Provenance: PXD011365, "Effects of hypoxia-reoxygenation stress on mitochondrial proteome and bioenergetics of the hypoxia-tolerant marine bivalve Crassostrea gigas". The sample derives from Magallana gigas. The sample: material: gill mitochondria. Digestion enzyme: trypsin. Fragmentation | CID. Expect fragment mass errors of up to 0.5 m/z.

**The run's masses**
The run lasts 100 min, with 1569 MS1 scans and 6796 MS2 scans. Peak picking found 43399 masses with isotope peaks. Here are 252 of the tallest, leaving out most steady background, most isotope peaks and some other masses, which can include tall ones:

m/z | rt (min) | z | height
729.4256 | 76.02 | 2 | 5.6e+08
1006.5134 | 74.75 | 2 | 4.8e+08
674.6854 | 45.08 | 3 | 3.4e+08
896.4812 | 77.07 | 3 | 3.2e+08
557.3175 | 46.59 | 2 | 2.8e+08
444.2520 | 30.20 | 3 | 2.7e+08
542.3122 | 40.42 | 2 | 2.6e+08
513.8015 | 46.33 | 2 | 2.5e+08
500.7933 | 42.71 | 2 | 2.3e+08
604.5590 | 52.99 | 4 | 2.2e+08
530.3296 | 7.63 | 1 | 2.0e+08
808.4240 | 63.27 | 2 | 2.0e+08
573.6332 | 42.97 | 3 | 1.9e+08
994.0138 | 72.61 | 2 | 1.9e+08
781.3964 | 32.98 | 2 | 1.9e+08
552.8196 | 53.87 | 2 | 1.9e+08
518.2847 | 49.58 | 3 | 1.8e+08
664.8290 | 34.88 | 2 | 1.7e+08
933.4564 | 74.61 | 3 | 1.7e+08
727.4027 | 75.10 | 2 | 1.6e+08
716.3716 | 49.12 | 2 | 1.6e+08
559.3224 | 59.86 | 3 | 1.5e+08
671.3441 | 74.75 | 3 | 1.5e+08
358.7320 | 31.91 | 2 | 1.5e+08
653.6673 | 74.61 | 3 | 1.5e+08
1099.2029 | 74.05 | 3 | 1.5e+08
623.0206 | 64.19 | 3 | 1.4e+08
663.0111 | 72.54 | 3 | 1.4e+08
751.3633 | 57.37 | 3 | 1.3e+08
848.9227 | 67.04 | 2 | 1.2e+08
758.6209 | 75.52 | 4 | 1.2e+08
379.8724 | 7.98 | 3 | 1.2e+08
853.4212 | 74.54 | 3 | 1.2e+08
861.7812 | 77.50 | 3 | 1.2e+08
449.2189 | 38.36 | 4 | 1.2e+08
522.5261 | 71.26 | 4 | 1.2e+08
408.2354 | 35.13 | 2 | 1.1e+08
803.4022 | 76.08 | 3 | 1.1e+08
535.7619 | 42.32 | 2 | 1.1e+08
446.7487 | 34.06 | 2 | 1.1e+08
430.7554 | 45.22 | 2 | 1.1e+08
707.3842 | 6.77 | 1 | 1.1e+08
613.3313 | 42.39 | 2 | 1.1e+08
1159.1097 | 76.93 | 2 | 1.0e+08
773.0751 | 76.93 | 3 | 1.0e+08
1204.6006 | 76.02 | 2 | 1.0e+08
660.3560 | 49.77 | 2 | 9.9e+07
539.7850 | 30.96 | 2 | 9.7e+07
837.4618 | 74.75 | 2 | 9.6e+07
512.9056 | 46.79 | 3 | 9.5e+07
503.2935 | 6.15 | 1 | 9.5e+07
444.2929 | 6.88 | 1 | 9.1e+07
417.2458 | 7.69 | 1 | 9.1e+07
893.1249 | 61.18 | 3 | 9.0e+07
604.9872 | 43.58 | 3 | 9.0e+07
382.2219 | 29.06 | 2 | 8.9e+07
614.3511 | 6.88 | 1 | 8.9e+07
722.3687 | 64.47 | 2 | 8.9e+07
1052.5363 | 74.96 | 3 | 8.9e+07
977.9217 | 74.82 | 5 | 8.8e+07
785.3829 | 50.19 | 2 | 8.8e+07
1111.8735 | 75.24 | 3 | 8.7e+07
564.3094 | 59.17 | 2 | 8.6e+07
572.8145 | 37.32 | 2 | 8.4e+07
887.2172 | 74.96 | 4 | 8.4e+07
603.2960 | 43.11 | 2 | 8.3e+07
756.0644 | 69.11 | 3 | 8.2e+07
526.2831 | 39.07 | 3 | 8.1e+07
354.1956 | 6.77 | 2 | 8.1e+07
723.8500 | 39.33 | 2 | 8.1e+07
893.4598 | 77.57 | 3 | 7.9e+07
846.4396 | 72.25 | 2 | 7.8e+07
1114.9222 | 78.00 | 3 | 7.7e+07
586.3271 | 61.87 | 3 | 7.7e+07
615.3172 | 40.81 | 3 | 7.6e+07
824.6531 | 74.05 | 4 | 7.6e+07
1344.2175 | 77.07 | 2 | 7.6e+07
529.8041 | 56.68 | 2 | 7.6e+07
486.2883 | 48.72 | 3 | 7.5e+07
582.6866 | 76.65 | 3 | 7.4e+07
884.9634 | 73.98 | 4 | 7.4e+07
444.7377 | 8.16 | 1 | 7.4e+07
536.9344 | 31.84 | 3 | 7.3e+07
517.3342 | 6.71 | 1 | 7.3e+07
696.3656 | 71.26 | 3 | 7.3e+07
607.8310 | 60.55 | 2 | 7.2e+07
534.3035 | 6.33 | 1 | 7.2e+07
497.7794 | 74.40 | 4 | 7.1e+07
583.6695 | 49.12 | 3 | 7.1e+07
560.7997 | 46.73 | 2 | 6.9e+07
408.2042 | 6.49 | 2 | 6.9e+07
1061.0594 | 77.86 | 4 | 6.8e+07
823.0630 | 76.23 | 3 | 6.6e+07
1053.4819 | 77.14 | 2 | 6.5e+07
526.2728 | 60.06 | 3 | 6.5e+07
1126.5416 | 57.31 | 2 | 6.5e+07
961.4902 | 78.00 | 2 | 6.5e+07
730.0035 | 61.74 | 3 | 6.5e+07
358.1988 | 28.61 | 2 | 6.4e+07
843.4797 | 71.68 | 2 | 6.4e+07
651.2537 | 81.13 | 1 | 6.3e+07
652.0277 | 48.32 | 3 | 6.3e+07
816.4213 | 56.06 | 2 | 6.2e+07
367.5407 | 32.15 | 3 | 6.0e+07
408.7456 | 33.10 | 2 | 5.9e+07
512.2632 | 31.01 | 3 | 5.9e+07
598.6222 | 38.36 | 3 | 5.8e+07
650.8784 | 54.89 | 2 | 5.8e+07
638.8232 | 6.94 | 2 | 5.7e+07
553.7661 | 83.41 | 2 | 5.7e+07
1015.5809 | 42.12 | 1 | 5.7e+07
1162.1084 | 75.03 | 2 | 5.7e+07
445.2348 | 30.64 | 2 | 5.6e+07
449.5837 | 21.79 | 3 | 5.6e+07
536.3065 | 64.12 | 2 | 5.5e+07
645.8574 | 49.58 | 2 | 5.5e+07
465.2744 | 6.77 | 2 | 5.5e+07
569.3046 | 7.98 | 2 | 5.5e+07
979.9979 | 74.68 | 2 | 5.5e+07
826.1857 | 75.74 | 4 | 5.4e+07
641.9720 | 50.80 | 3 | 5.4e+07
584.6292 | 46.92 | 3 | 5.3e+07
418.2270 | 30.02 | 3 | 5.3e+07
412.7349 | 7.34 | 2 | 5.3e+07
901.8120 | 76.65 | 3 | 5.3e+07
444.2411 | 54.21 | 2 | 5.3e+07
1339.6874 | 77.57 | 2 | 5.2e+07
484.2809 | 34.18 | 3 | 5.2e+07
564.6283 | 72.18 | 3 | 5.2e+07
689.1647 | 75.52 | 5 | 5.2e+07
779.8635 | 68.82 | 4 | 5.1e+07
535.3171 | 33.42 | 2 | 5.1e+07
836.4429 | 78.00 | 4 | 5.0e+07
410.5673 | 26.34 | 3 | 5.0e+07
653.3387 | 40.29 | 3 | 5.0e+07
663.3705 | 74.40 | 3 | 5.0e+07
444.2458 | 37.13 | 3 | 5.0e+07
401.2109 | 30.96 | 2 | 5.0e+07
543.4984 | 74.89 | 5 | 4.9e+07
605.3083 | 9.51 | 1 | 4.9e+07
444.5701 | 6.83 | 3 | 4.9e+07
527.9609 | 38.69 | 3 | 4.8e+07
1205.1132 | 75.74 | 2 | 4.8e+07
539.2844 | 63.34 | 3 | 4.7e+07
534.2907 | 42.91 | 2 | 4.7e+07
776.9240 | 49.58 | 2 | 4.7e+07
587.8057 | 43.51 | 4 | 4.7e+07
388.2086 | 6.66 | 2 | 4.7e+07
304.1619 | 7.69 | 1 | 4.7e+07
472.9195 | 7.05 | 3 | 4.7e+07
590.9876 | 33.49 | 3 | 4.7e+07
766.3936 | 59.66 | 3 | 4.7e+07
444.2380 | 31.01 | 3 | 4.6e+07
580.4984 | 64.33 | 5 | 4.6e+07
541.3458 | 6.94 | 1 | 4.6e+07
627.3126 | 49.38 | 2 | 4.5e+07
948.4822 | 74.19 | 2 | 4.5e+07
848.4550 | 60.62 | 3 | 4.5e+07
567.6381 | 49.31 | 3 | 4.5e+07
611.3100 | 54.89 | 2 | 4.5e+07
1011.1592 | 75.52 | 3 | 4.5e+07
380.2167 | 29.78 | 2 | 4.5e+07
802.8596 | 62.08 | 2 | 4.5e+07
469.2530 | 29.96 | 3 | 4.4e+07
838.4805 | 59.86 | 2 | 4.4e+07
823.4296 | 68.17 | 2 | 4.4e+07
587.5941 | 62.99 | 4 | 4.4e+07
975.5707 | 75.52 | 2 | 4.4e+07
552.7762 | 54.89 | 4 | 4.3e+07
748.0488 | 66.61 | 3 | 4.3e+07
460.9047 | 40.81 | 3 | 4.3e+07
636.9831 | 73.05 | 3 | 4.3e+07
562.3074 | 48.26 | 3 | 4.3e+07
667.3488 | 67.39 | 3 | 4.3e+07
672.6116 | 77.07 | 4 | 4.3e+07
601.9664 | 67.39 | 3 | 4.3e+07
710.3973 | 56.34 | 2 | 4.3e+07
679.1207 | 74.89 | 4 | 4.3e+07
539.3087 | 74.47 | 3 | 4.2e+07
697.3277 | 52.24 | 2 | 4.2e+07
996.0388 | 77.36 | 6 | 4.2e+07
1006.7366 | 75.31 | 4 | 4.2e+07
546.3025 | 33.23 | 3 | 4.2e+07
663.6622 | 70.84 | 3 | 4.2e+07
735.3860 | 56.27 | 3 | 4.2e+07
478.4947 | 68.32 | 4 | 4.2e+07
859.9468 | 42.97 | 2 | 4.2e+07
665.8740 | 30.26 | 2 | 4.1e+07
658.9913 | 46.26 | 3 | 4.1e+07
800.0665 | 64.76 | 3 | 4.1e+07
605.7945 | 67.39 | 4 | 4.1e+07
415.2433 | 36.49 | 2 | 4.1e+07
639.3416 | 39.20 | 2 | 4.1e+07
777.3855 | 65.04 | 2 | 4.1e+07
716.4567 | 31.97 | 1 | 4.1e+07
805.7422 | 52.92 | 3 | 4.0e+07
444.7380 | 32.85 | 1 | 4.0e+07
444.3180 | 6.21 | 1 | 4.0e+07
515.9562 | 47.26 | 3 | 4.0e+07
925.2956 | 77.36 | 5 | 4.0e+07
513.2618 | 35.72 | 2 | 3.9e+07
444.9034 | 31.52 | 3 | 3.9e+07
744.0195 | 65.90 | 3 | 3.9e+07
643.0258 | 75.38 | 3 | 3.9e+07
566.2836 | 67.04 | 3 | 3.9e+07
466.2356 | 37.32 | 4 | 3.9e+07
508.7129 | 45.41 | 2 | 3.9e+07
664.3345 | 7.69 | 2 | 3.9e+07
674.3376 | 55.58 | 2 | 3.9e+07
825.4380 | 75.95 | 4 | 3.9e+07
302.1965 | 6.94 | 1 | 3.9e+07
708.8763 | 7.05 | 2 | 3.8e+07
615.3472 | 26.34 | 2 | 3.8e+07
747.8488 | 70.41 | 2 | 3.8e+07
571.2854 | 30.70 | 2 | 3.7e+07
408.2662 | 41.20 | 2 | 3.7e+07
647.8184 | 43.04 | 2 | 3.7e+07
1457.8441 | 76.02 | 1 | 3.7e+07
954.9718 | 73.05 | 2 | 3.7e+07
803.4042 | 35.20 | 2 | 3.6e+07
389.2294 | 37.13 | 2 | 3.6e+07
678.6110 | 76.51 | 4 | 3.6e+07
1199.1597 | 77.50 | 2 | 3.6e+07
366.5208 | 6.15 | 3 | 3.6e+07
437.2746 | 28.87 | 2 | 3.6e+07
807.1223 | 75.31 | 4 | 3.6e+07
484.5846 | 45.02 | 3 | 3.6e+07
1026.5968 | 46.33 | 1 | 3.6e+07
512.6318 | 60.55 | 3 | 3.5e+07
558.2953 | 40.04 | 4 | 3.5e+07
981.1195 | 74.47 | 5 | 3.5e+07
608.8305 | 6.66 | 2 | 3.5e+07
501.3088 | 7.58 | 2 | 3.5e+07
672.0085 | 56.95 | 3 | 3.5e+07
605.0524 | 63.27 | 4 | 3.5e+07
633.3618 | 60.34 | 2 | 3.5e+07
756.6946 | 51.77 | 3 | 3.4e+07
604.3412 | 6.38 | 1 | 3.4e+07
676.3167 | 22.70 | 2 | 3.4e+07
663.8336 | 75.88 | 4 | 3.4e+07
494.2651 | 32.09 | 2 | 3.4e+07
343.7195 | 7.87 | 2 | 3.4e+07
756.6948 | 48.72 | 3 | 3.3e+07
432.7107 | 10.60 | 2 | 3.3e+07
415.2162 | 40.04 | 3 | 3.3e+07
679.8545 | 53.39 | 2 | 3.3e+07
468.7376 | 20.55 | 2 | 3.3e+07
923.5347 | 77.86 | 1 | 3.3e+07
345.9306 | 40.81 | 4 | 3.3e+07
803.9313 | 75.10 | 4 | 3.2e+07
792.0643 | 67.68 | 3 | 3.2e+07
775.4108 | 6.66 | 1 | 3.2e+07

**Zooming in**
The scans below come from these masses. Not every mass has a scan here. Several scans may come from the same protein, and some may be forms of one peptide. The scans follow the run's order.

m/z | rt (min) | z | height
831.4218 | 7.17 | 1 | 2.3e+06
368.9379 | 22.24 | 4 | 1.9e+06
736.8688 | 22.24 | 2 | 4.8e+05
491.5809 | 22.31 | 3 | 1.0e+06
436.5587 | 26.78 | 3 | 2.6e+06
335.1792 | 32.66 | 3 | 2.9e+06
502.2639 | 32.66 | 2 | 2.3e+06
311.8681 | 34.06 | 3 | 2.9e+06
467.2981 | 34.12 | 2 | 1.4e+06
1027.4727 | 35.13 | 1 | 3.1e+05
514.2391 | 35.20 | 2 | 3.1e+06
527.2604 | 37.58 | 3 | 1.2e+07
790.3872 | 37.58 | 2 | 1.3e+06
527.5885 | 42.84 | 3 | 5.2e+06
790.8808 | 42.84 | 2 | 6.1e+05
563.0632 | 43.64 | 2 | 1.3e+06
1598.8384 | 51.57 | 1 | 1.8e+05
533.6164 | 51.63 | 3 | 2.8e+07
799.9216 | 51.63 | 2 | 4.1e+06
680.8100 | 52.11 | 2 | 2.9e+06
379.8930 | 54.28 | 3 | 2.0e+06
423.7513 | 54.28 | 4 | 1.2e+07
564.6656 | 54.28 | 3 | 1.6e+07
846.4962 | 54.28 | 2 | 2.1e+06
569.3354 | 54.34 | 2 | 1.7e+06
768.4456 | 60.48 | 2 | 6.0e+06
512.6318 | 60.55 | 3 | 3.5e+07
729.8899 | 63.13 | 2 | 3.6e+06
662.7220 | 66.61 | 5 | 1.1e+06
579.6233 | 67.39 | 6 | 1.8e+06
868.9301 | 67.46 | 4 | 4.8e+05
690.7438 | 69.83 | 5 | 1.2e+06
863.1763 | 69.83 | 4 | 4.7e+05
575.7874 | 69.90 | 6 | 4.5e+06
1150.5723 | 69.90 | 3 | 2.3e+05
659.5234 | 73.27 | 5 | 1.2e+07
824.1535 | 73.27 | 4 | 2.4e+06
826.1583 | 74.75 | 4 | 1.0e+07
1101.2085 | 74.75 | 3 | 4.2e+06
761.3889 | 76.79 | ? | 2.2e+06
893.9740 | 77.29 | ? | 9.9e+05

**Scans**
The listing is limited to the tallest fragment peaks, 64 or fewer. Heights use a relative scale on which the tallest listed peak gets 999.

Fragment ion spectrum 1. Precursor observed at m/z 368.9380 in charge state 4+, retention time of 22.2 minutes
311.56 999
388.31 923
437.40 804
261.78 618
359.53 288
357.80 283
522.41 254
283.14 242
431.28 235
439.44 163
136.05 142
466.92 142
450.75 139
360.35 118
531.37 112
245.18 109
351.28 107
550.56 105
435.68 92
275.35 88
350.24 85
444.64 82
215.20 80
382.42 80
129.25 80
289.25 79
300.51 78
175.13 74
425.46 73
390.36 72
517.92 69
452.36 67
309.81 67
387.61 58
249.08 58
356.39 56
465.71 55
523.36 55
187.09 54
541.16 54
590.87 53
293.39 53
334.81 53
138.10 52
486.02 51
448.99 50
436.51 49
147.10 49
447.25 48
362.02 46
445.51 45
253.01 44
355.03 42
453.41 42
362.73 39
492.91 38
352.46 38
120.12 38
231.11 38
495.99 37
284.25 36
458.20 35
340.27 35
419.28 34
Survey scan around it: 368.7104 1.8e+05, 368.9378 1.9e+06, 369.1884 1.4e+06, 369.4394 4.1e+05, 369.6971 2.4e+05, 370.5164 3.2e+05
Peak identities:
147.10 y1
275.35 y2
390.36 y3
431.28 y7^2
466.92 y8^2
311.56 y8^3
531.37 y9^2
388.31 y10^3
437.40 y11^3
541.16 b4
522.41 y9-H2O^2
283.14 a2
245.18 y4^2 or y6^3
120.12 immonium F
136.05 immonium Y
Likeliest peptide: YFTEAKDEVDKK
P(correct): 0.99
Protein: Uncharacterized protein (A0A8W8IL47, Magallana gigas)

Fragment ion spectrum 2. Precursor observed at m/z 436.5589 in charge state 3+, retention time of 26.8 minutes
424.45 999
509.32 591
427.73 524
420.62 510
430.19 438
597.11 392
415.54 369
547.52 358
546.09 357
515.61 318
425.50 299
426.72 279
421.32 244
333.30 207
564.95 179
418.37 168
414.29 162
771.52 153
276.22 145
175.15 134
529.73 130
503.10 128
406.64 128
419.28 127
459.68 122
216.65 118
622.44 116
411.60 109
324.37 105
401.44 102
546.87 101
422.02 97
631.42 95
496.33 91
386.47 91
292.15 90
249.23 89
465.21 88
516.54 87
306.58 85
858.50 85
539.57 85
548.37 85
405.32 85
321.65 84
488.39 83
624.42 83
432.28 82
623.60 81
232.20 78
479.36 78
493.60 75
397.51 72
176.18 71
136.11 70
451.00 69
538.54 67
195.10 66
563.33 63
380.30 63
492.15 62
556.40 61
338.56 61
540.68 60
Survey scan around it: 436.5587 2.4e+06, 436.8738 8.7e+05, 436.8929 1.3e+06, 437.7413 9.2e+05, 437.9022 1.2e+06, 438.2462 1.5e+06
Peak identities: none made
Likeliest peptide: no peptide assigned

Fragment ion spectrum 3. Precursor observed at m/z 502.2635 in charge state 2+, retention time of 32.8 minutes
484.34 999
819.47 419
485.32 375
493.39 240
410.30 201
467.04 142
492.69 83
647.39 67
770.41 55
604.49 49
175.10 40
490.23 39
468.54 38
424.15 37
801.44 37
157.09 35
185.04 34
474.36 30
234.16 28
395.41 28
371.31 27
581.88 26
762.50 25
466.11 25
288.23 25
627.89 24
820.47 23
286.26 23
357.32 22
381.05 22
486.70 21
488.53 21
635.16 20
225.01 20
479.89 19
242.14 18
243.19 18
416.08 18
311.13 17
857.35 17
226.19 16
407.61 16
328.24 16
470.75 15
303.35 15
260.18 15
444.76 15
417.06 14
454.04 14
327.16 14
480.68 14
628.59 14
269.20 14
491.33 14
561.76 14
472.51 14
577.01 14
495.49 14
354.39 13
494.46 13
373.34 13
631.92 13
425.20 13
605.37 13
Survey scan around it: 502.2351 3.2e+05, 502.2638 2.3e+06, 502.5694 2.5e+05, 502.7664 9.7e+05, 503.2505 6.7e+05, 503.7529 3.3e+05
Peak identities:
234.16 y2
371.31 y3
484.34 y4
647.39 y5
762.50 y6
819.47 y7
410.30 y7^2
467.04 y8^2
185.04 b2
357.32 b4
770.41 b7
801.44 y7-H2O
157.09 a2
493.39 parent-H2O^2
485.32 y4 13C
820.47 y7 13C
Likeliest peptide: ALGDYIHSK
P(correct): 0.99
Protein: Alpha-galactosidase (CGI_10019827, K1QE94, Magallana gigas)

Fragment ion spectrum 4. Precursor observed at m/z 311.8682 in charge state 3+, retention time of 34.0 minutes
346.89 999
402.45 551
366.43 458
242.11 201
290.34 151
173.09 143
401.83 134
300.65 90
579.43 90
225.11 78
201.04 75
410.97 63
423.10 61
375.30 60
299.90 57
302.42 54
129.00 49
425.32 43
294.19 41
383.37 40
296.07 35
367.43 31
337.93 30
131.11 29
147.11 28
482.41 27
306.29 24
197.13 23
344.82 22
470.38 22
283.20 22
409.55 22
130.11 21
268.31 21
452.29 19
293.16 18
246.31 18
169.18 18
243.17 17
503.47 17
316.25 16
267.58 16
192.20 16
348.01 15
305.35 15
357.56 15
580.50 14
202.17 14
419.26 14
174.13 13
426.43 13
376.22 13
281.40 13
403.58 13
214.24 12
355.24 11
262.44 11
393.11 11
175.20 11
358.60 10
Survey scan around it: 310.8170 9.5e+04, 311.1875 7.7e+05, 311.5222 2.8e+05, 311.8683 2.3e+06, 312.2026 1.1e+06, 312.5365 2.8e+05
Peak identities:
147.11 y1
383.37 y3
482.41 y4
579.43 y5
290.34 y5^2
346.89 y6^2
410.97 y7^2
242.11 b2
344.82 b6^2
225.11 b2-NH3
580.50 y5 13C
Likeliest peptide: LQLPVHVK
P(correct): 0.99
Protein: Cytosol aminopeptidase (A0A8W8IZ94, Magallana gigas)

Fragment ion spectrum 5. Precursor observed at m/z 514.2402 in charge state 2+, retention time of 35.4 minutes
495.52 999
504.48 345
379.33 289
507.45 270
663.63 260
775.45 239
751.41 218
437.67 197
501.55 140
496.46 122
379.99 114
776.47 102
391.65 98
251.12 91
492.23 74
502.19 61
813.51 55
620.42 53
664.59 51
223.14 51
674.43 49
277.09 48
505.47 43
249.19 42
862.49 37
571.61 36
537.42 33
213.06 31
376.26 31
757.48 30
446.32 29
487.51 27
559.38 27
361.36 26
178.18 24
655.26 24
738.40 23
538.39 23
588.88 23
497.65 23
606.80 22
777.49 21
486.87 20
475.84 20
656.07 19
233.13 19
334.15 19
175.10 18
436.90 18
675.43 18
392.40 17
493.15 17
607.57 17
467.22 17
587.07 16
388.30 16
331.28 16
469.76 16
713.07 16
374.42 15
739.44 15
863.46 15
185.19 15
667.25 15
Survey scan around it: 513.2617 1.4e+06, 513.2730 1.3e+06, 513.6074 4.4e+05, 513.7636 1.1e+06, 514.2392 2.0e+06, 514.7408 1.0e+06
Peak identities:
361.36 y3
492.23 y4
620.42 y5
751.41 y6
376.26 y6^2
277.09 b2
738.40 b6
249.19 a2
493.15 y4 13C
Likeliest peptide: LYMQMADR
P(correct): 0.90
Protein: Alpha-galactosidase (CGI_10019827, K1QE94, Magallana gigas)

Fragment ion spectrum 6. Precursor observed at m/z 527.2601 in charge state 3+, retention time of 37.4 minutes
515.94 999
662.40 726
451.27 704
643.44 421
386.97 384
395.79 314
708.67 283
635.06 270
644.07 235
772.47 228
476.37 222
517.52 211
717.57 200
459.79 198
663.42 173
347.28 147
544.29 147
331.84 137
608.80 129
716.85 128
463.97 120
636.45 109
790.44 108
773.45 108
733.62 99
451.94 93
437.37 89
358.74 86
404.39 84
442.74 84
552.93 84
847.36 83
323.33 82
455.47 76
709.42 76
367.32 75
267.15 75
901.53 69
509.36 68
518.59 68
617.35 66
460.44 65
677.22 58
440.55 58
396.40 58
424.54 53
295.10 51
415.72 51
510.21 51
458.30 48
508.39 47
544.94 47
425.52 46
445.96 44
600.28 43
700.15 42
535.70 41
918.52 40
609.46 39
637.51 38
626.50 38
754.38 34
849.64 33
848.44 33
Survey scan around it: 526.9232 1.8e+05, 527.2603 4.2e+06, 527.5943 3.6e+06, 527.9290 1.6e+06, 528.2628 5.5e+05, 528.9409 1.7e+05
Peak identities:
347.28 y3
476.37 y4
662.40 y5
331.84 y5^2
847.36 y7
643.44 y11^2
716.85 y12^2
451.27 b3
367.32 b6^2
918.52 b8
459.79 b8^2
552.93 b9^2
617.35 b10^2
717.57 b12^2
458.30 y4-H2O
901.53 b8-NH3
267.15 a2
386.97 b7-H2O^2 or y6-H2O^2
395.79 y6^2 or b7^2
772.47 b7-H2O or y6-H2O
790.44 y6 or b7
663.42 y5 13C
848.44 y7 13C
Likeliest peptide: FFRAPNGQWEAEK
P(correct): 0.99
Protein: Methanethiol oxidase (CGI_10018510, K1QI40, Magallana gigas)

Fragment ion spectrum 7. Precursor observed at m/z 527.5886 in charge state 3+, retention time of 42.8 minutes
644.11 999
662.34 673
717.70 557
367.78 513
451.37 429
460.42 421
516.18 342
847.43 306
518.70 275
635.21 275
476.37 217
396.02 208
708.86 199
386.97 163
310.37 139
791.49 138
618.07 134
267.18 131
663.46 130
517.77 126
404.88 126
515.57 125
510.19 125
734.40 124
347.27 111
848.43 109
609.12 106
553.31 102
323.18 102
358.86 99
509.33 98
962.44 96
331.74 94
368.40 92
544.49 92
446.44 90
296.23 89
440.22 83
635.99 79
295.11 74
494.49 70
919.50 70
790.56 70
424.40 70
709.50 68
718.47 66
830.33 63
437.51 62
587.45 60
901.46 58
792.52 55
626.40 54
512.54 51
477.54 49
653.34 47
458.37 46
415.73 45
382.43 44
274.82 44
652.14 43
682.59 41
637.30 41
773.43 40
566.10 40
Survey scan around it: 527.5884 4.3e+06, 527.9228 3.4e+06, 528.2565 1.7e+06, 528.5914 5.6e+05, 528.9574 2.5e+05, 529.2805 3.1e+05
Relative to scan 6, this peptide measures about 0.99 Da heavier. Shared peaks include scan 6's b3, b6^2, b9^2, y3, y4, y5, y5^2 and y7.
Peak identities:
347.27 y3
476.37 y4
662.34 y5
331.74 y5^2
790.56 y6
847.43 y7
424.40 y7^2
962.44 y8
644.11 y11^2
295.11 b2
451.37 b3
310.37 b5^2
734.40 b6
367.78 b6^2
791.49 b7
919.50 b8
460.42 b8^2
553.31 b9^2
618.07 b10^2
653.34 b11^2
458.37 y4-H2O
358.86 b6-H2O^2
901.46 b8-H2O
544.49 b9-H2O^2
267.18 a2
396.02 y6^2 or b7^2
717.70 y12^2 or b12^2
477.54 y4 13C
663.46 y5 13C
792.52 b7 13C
848.43 y7 13C
Likeliest peptide: FFRAPN[Deamidated]GQWEAEK
P(correct): 0.98
Protein: Methanethiol oxidase (CGI_10018510, K1QI40, Magallana gigas)

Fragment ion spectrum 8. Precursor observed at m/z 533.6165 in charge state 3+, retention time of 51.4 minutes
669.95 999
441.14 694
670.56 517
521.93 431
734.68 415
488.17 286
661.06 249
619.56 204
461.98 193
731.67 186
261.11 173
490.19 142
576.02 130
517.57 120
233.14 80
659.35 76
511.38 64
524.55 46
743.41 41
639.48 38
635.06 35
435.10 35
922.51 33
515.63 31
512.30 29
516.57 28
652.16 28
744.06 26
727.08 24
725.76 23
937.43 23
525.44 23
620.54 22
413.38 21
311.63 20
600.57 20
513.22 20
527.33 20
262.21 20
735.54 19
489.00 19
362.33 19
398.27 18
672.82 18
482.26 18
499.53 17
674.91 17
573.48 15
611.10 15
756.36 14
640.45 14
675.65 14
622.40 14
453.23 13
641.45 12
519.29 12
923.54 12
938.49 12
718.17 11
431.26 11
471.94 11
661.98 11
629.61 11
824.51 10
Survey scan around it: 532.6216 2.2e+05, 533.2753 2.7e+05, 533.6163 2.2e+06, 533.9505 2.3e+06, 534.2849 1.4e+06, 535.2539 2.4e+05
Peak identities:
511.38 y4
639.48 y5
922.51 y7
461.98 y7^2
576.02 y9^2
619.56 y10^2
743.41 y12^2
727.08 b12^2
517.57 y8-H2O^2
734.68 y12-H2O^2
490.19 y12-H2O^3
659.35 b6-H2O
233.14 a2
261.11 y2 or b2
661.06 b11-H2O^2 or y11-H2O^2
669.95 y11^2 or b11^2
512.30 y4 13C
640.45 y5 13C
923.54 y7 13C
Likeliest peptide: LFTSVEPWQLHNK
P(correct): 0.99
Protein: Methanethiol oxidase (CGI_10018510, K1QI40, Magallana gigas)

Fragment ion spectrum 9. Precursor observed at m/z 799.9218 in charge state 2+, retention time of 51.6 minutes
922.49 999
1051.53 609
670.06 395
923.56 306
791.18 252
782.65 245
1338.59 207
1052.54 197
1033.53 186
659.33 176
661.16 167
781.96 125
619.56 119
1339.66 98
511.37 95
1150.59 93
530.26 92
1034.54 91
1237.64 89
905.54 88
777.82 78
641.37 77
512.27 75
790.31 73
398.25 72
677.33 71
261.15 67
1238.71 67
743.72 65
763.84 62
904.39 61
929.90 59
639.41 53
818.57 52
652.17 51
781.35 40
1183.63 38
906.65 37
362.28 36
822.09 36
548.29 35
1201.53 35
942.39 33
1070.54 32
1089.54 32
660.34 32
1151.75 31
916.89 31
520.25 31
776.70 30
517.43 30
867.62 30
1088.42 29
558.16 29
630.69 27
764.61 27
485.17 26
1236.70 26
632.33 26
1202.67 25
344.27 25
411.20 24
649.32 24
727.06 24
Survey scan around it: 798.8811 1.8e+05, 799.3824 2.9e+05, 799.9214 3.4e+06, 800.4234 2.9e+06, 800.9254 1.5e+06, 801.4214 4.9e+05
The same neutral mass as scan 8, at another charge and at about the same time. The peaks in common include scan 8's y4, y5, y7 and y10^2.
Peak identities:
398.25 y3
511.37 y4
639.41 y5
922.49 y7
1051.53 y8
1150.59 y9
1237.64 y10
619.56 y10^2
362.28 b3
548.29 b5
677.33 b6
1088.42 b9
1201.53 b10
905.54 y7-NH3
1033.53 y8-H2O
344.27 b3-H2O
530.26 b5-H2O
659.33 b6-H2O
942.39 b8-H2O
1070.54 b9-H2O
1183.63 b10-H2O
520.25 a5
649.32 a6
670.06 y11^2 or b11^2
1338.59 y11 or b11
791.18 parent-H2O^2
660.34 b6-H2O 13C
906.65 y7-NH3 13C
923.56 y7 13C
1052.54 y8 13C
1151.75 y9 13C
1202.67 b10 13C
1238.71 y10 13C
Likeliest peptide: LFTSVEPWQLHNK
P(correct): 0.99
Protein: Methanethiol oxidase (CGI_10018510, K1QI40, Magallana gigas)

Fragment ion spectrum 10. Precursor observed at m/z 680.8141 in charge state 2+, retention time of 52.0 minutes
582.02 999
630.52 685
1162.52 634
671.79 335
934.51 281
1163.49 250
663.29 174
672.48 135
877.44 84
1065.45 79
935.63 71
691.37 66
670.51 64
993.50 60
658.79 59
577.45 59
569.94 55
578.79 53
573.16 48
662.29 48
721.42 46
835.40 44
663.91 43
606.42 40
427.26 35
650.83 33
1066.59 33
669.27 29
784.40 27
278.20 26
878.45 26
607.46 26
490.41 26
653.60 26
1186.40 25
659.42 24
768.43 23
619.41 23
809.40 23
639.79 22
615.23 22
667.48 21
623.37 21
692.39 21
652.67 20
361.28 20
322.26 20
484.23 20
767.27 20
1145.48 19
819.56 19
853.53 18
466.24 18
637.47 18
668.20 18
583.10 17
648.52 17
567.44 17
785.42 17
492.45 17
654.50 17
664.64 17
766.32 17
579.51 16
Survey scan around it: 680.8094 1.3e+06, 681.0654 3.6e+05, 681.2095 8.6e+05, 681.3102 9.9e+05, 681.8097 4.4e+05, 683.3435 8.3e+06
Peak identities:
490.41 y3
577.45 y4
691.37 y5
877.44 y6
934.51 y7
1065.45 y8
1162.52 y9
582.02 y9^2
630.52 y10^2
427.26 b4
484.23 b5
784.40 b7
1186.40 b10
278.20 b3-H2O
466.24 b5-H2O
671.79 parent-H2O^2
692.39 y5 13C
785.42 b7 13C
878.45 y6 13C
935.63 y7 13C
1066.59 y8 13C
1163.49 y9 13C
Likeliest peptide: TPPMGWNSWER
P(correct): 0.90
Protein: Alpha-galactosidase (CGI_10019827, K1QE94, Magallana gigas)

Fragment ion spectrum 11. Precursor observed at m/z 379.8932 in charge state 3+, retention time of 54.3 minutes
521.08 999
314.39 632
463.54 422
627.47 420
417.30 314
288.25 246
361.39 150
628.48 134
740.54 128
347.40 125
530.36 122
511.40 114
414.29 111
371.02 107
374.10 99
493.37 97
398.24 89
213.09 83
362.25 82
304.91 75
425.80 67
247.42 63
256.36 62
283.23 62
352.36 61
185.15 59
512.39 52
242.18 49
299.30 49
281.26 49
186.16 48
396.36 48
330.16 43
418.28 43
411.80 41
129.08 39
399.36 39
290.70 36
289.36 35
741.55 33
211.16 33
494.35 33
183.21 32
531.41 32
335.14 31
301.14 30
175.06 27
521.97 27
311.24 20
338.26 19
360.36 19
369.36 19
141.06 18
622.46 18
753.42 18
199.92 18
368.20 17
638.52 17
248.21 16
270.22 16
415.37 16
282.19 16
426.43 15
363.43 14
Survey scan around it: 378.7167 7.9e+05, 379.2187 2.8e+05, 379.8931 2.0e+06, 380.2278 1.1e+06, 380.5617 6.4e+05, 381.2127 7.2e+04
Peak identities:
288.25 y2
417.30 y3
530.36 y4
627.47 y5
314.39 y5^2
740.54 y6
371.02 y6^2
463.54 y8^2
521.08 y9^2
213.09 b2
398.24 b4
511.40 b5
256.36 b5^2
304.91 b6^2
361.39 b7^2
493.37 b5-H2O
185.15 a2
242.18 a3
374.10 parent-H2O^3
418.28 y3 13C
531.41 y4 13C
628.48 y5 13C
741.55 y6 13C
Likeliest peptide: PDGKLPLEIR
P(correct): 0.99
Protein: Methanethiol oxidase (CGI_10018510, K1QI40, Magallana gigas)

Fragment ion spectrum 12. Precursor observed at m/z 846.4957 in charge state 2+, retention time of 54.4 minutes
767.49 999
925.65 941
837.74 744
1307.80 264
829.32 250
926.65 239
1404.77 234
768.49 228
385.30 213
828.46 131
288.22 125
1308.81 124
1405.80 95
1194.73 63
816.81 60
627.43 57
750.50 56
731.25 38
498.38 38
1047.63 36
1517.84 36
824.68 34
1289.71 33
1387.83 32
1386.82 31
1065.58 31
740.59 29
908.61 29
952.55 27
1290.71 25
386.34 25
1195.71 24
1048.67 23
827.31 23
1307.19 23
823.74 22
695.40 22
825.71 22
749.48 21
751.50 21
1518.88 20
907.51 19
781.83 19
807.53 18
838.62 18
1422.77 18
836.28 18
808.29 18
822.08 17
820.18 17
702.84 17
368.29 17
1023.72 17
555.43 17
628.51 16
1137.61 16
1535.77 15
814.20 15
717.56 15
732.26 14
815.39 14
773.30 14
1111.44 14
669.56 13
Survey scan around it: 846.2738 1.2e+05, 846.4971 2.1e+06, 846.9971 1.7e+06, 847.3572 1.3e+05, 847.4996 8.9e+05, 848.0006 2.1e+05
Relative to scan 11, this peptide measures about 554.32 Da heavier. The two peak together, so the shorter may have broken off the longer in the ion source. Shared peaks include scan 11's y2, y5 and y6. Moved by the same mass: scan 11's b2 to 767.49 (b7 here), b4 to 952.55 (b9 here), b5 to 1065.58 (b10 here).
Peak identities:
288.22 y2
627.43 y5
740.59 y6
925.65 y8
1194.73 y11
1307.80 y12
385.30 b3
498.38 b4
767.49 b7
952.55 b9
1065.58 b10
1404.77 b13
908.61 y8-NH3
1289.71 y12-H2O
368.29 b3-NH3
749.48 b7-H2O
750.50 b7-NH3
1047.63 b10-H2O
1386.82 b13-H2O
1387.83 b13-NH3
837.74 parent-H2O^2
386.34 b3 13C
628.51 y5 13C
751.50 b7-NH3 13C
926.65 y8 13C
1195.71 y11 13C
1308.81 y12 13C
Likeliest peptide: RIDLGPDGKLPLEIR
P(correct): 0.99
Protein: Methanethiol oxidase (CGI_10018510, K1QI40, Magallana gigas)

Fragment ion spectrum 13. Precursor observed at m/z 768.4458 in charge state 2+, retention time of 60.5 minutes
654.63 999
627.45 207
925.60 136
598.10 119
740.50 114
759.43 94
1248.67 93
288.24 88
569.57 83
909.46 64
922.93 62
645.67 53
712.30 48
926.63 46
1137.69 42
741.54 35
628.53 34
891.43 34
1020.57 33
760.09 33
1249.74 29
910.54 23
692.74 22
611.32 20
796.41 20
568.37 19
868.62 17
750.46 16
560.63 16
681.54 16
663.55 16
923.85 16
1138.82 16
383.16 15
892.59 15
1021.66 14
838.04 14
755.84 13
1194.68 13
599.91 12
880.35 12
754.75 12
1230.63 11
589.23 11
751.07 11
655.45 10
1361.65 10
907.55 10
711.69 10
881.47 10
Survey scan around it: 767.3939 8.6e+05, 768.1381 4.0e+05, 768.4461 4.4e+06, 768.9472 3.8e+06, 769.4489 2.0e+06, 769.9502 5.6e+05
Relative to scan 12, the neutral mass is about 156.10 Da lighter. Recurring here: that scan's y2, y5, y6 and y8. Moved by the same mass: that scan's b7 to 611.32 (b6 here), b9 to 796.41 (b8 here), b10 to 909.46 (b9 here), b13 to 1248.67 (b12 here).
Peak identities:
288.24 y2
627.45 y5
740.50 y6
925.60 y8
1137.69 y10
569.57 y10^2
598.10 y11^2
654.63 y12^2
611.32 b6
796.41 b8
909.46 b9
1248.67 b12
891.43 b9-H2O
759.43 parent-H2O^2
628.53 y5 13C
741.54 y6 13C
910.54 b9 13C
926.63 y8 13C
1138.82 y10 13C
1249.74 b12 13C
Likeliest peptide: IDLGPDGKLPLEIR
P(correct): 0.99
Protein: Methanethiol oxidase (CGI_10018510, K1QI40, Magallana gigas)

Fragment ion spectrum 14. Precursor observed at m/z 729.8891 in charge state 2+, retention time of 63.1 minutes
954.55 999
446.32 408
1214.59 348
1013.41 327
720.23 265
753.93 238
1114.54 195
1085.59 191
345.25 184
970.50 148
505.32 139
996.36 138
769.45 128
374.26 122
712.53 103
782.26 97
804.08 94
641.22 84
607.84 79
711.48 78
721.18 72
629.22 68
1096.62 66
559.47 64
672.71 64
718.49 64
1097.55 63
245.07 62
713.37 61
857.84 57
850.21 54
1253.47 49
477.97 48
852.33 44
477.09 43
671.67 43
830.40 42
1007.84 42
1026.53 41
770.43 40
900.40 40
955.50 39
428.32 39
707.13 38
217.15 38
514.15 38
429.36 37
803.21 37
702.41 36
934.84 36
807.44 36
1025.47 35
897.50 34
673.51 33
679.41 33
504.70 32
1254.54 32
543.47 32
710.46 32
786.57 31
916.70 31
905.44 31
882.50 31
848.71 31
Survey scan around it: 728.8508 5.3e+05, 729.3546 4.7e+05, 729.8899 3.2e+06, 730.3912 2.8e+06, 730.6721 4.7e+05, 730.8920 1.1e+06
Peak identities:
345.25 y3
446.32 y4
559.47 y5
786.57 y7
954.55 y9
477.97 y9^2
1085.59 y10
543.47 y10^2
1214.59 y11
607.84 y11^2
245.07 b2
374.26 b3
505.32 b4
900.40 b8
1013.41 b9
1114.54 b10
428.32 y4-H2O
882.50 b8-H2O
996.36 b9-NH3
1096.62 b10-H2O
217.15 a2
769.45 b7-H2O or y7-NH3
955.50 y9 13C
Likeliest peptide: LMEMPANLLTPTK
P(correct): 0.99
Protein: Cytosol aminopeptidase (A0A8W8IZ94, Magallana gigas)

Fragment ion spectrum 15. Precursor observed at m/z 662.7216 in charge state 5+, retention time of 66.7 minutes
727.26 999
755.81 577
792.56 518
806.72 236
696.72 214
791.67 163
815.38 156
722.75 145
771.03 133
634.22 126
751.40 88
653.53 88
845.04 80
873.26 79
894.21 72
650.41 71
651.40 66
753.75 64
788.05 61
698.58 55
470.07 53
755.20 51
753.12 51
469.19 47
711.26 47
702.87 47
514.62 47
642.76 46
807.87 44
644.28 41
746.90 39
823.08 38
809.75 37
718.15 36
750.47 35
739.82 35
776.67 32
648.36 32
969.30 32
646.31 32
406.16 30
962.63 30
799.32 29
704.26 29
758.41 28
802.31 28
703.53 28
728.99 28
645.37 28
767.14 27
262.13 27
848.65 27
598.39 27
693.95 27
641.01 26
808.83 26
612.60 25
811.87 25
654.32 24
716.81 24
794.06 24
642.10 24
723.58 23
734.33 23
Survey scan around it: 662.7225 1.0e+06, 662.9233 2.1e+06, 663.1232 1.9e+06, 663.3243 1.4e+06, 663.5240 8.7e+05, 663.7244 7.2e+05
Peak identities:
696.72 y17^3
791.67 y20^3
815.38 y21^3
406.16 b4
722.75 b14^2
751.40 b7-NH3
755.81 b21-H2O^3
Likeliest peptide: SGFNPQHVADGLYGNHLNVM[Oxidation]DWTTHELIK
P(correct): 0.98
Protein: Methanethiol oxidase (CGI_10018510, K1QI40, Magallana gigas)

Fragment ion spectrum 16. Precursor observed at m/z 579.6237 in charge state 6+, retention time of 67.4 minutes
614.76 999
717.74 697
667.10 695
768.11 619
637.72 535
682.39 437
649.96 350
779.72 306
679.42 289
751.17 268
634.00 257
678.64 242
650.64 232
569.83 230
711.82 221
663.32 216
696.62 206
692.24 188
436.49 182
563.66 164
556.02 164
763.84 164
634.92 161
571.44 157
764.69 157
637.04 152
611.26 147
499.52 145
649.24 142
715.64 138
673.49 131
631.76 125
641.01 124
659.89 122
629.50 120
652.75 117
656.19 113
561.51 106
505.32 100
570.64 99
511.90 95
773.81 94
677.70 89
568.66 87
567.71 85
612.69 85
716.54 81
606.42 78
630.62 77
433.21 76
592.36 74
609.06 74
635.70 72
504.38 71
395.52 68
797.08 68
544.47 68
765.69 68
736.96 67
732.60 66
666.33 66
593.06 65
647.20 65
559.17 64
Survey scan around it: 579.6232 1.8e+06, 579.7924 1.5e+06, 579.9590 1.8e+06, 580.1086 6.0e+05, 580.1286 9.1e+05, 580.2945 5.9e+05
Peak identities:
592.36 y9^2
649.96 y10^2
768.11 b7
682.39 b19^3
Likeliest peptide: SGFNPQHVADGLYGHHLNVMDWTTHELIKR
P(correct): 0.90
Protein: a variant or close relative of Methanethiol oxidase (CGI_10018510, K1QI40, Magallana gigas)

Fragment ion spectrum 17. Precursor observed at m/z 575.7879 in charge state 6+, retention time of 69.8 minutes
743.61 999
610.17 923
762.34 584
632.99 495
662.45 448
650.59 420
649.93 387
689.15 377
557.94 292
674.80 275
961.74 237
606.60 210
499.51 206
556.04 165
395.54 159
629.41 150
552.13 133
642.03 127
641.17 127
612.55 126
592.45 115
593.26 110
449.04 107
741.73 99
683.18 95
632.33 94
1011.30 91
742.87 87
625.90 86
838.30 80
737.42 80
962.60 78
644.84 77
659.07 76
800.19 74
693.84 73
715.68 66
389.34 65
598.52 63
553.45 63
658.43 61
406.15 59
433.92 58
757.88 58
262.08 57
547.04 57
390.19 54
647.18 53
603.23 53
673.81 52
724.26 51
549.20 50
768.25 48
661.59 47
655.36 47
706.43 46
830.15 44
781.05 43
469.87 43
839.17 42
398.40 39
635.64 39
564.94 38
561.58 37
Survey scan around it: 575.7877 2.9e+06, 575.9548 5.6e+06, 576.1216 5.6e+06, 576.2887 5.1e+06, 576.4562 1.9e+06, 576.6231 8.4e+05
Peak identities:
658.43 y5
449.04 y7^2
499.51 y8^2
592.45 y9^2
649.93 y10^2
689.15 y17^3
838.30 y21^3
406.15 b4
768.25 b7
469.87 b9^2
556.04 b11^2
612.55 b12^2
693.84 b13^2
961.74 b18^2
1011.30 b19^2
Likeliest peptide: SGFNPQHVADGLYGNHLNVMDWTTHELIKR
P(correct): 0.99
Protein: Methanethiol oxidase (CGI_10018510, K1QI40, Magallana gigas)

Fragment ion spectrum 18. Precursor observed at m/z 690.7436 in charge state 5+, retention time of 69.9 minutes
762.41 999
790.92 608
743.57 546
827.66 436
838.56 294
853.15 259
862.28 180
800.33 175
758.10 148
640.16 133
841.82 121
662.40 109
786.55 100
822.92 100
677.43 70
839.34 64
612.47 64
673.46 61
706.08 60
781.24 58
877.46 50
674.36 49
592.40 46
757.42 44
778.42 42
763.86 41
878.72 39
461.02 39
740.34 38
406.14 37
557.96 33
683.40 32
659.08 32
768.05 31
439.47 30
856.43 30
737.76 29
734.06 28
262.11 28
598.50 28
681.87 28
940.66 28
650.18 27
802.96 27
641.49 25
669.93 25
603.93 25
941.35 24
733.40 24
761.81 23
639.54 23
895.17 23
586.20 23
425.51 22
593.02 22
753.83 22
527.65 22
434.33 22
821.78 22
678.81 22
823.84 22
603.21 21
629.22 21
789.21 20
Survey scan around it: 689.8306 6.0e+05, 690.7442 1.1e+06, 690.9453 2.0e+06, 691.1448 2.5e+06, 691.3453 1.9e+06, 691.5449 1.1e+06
Peak identities:
406.14 b4
Likeliest peptide: SGFNPQHVADGLYGNHLNVMDWTTHELIKR
P(correct): 0.90
Protein: Methanethiol oxidase (CGI_10018510, K1QI40, Magallana gigas)

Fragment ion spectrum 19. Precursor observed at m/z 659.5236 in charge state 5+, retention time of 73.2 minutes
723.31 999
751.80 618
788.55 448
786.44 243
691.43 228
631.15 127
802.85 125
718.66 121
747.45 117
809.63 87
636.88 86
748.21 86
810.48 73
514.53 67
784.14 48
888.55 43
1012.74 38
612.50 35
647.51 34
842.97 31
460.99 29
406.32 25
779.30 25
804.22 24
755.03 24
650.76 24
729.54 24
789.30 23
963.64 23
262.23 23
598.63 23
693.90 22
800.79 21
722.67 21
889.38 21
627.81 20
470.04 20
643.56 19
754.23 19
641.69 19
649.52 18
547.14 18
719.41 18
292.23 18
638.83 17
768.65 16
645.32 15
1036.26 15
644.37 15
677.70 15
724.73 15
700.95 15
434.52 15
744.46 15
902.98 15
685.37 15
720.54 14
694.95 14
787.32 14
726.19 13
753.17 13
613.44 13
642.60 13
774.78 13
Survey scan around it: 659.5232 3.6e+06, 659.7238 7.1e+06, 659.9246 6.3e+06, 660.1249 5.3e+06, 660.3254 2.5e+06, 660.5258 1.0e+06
Relative to scan 15, this peptide measures about 15.99 Da lighter. Recurring here: that scan's b4. Shifted by that mass, divided by the ion's charge: scan 15's y17^3 to 691.43, y20^3 to 786.44.
Peak identities:
514.53 y8^2
636.88 y16^3
691.43 y17^3
786.44 y20^3
842.97 y22^3
888.55 y23^3
963.64 y25^3
406.32 b4
631.15 b6
612.50 b12^2
693.90 b13^2
779.30 b15^2
723.31 y6-NH3 or y18-NH3^3
Likeliest peptide: SGFNPQHVADGLYGNHLNVMDWTTHELIK
P(correct): 0.99
Protein: Methanethiol oxidase (CGI_10018510, K1QI40, Magallana gigas)

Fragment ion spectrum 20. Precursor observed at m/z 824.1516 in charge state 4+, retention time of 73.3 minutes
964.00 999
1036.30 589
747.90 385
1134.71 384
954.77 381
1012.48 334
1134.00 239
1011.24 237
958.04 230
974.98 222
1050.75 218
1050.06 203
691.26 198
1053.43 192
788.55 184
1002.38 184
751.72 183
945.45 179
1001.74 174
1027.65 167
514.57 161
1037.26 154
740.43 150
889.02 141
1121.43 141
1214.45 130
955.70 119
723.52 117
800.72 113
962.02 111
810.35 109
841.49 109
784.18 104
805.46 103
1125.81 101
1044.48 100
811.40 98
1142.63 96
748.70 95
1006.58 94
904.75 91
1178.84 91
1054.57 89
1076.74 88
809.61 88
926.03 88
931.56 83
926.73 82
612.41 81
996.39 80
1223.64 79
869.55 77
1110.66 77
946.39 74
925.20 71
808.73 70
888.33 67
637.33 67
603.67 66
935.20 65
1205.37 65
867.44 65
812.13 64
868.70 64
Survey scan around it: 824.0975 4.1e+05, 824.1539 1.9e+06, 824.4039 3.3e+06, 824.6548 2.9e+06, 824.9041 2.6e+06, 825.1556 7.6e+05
Peak identities:
740.43 y6
841.49 y7
1027.65 y8
1142.63 y9
637.33 y10^2
926.03 y15^2
954.77 y16^2
1036.30 y17^2
691.26 y17^3
1121.43 y19^2
747.90 y19^3
1178.84 y20^2
1214.45 y21^2
1050.75 y27^3
867.44 b8
1053.43 b10
1110.66 b11
1223.64 b12
612.41 b12^2
904.75 b17^2
1011.24 b19^2
1076.74 b20^2
1134.00 b21^2
1012.48 b27^3
1054.57 b10 13C
Likeliest peptide: SGFNPQHVADGLYGNHLNVMDWTTHELIK
P(correct): 0.99
Protein: Methanethiol oxidase (CGI_10018510, K1QI40, Magallana gigas)

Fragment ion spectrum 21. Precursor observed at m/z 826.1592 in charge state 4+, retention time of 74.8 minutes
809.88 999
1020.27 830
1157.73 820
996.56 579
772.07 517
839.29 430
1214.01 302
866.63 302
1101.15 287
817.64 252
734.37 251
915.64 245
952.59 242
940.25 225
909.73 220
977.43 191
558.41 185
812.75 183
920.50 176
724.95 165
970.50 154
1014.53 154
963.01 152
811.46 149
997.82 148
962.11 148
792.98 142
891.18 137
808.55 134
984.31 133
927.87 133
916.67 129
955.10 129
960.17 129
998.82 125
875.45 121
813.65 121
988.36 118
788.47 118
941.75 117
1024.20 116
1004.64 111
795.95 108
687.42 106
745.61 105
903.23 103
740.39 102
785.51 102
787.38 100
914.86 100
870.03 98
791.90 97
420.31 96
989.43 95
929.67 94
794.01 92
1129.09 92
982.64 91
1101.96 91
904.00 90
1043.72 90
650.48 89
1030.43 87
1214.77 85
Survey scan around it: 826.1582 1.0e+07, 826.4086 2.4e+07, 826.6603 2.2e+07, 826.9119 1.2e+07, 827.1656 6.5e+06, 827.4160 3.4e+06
Peak identities:
558.41 y5
687.42 y6
788.47 y7
875.45 y8
988.36 y9
920.50 y16^2
650.48 b10^2
795.95 b12^2
1101.15 b17^2
1157.73 b18^2
772.07 b18^3
1214.01 b19^2
809.88 b19^3
996.56 b24^3
1020.27 b25^3
970.50 y9-H2O
989.43 y9 13C
Likeliest peptide: KPLEFGYDYWYQPYHNVLISTEWGAPK
P(correct): 0.90
Protein: Methanethiol oxidase (CGI_10018510, K1QI40, Magallana gigas)

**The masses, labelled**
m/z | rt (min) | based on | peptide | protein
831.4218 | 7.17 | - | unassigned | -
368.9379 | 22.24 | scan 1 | YFTEAKDEVDKK | Uncharacterized protein (A0A8W8IL47)
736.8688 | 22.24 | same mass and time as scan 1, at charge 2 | YFTEAKDEVDKK | Uncharacterized protein (A0A8W8IL47)
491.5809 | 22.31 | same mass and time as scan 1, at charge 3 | YFTEAKDEVDKK | Uncharacterized protein (A0A8W8IL47)
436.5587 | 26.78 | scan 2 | unassigned | -
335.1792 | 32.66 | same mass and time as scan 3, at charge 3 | ALGDYIHSK | Alpha-galactosidase (K1QE94)
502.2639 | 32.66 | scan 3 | ALGDYIHSK | Alpha-galactosidase (K1QE94)
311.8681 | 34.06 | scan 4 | LQLPVHVK | Cytosol aminopeptidase (A0A8W8IZ94)
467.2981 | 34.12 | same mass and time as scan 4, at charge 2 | LQLPVHVK | Cytosol aminopeptidase (A0A8W8IZ94)
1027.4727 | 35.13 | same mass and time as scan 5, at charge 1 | LYMQMADR | Alpha-galactosidase (K1QE94)
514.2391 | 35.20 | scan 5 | LYMQMADR | Alpha-galactosidase (K1QE94)
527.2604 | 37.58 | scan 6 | FFRAPNGQWEAEK | Methanethiol oxidase (K1QI40)
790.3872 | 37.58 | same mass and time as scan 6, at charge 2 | FFRAPNGQWEAEK | Methanethiol oxidase (K1QI40)
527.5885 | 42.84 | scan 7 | FFRAPN[Deamidated]GQWEAEK | Methanethiol oxidase (K1QI40)
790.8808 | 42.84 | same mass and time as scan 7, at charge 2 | FFRAPN[Deamidated]GQWEAEK | Methanethiol oxidase (K1QI40)
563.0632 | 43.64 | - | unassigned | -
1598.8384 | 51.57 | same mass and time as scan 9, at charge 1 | LFTSVEPWQLHNK | Methanethiol oxidase (K1QI40)
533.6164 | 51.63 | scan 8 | LFTSVEPWQLHNK | Methanethiol oxidase (K1QI40)
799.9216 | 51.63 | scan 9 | LFTSVEPWQLHNK | Methanethiol oxidase (K1QI40)
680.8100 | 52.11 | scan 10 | TPPMGWNSWER | Alpha-galactosidase (K1QE94)
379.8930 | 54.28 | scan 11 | PDGKLPLEIR | Methanethiol oxidase (K1QI40)
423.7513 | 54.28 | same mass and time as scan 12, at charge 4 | RIDLGPDGKLPLEIR | Methanethiol oxidase (K1QI40)
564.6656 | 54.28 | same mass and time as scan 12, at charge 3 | RIDLGPDGKLPLEIR | Methanethiol oxidase (K1QI40)
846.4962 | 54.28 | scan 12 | RIDLGPDGKLPLEIR | Methanethiol oxidase (K1QI40)
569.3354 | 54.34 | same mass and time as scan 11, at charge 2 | PDGKLPLEIR | Methanethiol oxidase (K1QI40)
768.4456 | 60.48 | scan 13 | IDLGPDGKLPLEIR | Methanethiol oxidase (K1QI40)
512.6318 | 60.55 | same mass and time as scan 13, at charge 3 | IDLGPDGKLPLEIR | Methanethiol oxidase (K1QI40)
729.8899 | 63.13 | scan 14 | LMEMPANLLTPTK | Cytosol aminopeptidase (A0A8W8IZ94)
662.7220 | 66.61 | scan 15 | SGFNPQHVADGLYGNHLNVM[Oxidation]DWTTHELIK | Methanethiol oxidase (K1QI40)
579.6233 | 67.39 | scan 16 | SGFNPQHVADGLYGHHLNVMDWTTHELIKR | a variant or close relative of Methanethiol oxidase (K1QI40)
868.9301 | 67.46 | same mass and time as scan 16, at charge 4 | SGFNPQHVADGLYGHHLNVMDWTTHELIKR | a variant or close relative of Methanethiol oxidase (K1QI40)
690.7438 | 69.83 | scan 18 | SGFNPQHVADGLYGNHLNVMDWTTHELIKR | Methanethiol oxidase (K1QI40)
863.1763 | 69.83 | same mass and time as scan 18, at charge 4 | SGFNPQHVADGLYGNHLNVMDWTTHELIKR | Methanethiol oxidase (K1QI40)
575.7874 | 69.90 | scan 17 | SGFNPQHVADGLYGNHLNVMDWTTHELIKR | Methanethiol oxidase (K1QI40)
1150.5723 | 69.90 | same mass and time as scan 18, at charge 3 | SGFNPQHVADGLYGNHLNVMDWTTHELIKR | Methanethiol oxidase (K1QI40)
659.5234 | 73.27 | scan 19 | SGFNPQHVADGLYGNHLNVMDWTTHELIK | Methanethiol oxidase (K1QI40)
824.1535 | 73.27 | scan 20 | SGFNPQHVADGLYGNHLNVMDWTTHELIK | Methanethiol oxidase (K1QI40)
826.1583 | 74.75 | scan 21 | KPLEFGYDYWYQPYHNVLISTEWGAPK | Methanethiol oxidase (K1QI40)
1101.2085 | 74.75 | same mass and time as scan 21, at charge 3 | KPLEFGYDYWYQPYHNVLISTEWGAPK | Methanethiol oxidase (K1QI40)
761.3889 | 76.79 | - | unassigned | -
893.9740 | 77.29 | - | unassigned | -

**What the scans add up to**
- Scans 3, 5 and 10: 3 peptides of Alpha-galactosidase (CGI_10019827, K1QE94, Magallana gigas). These scans cover residues 24-34, 53-60 and 104-112 of its 545 residues.
- Scans 4 and 14: 2 peptides of Cytosol aminopeptidase (A0A8W8IZ94, Magallana gigas). These scans cover residues 216-228 and 331-338 of its 529 residues.
- Scans 6, 7, 8, 9, 11, 12, 13, 15, 16, 17, 18, 19, 20 and 21: 9 peptides of Methanethiol oxidase (CGI_10018510, K1QI40, Magallana gigas) or of its close relatives.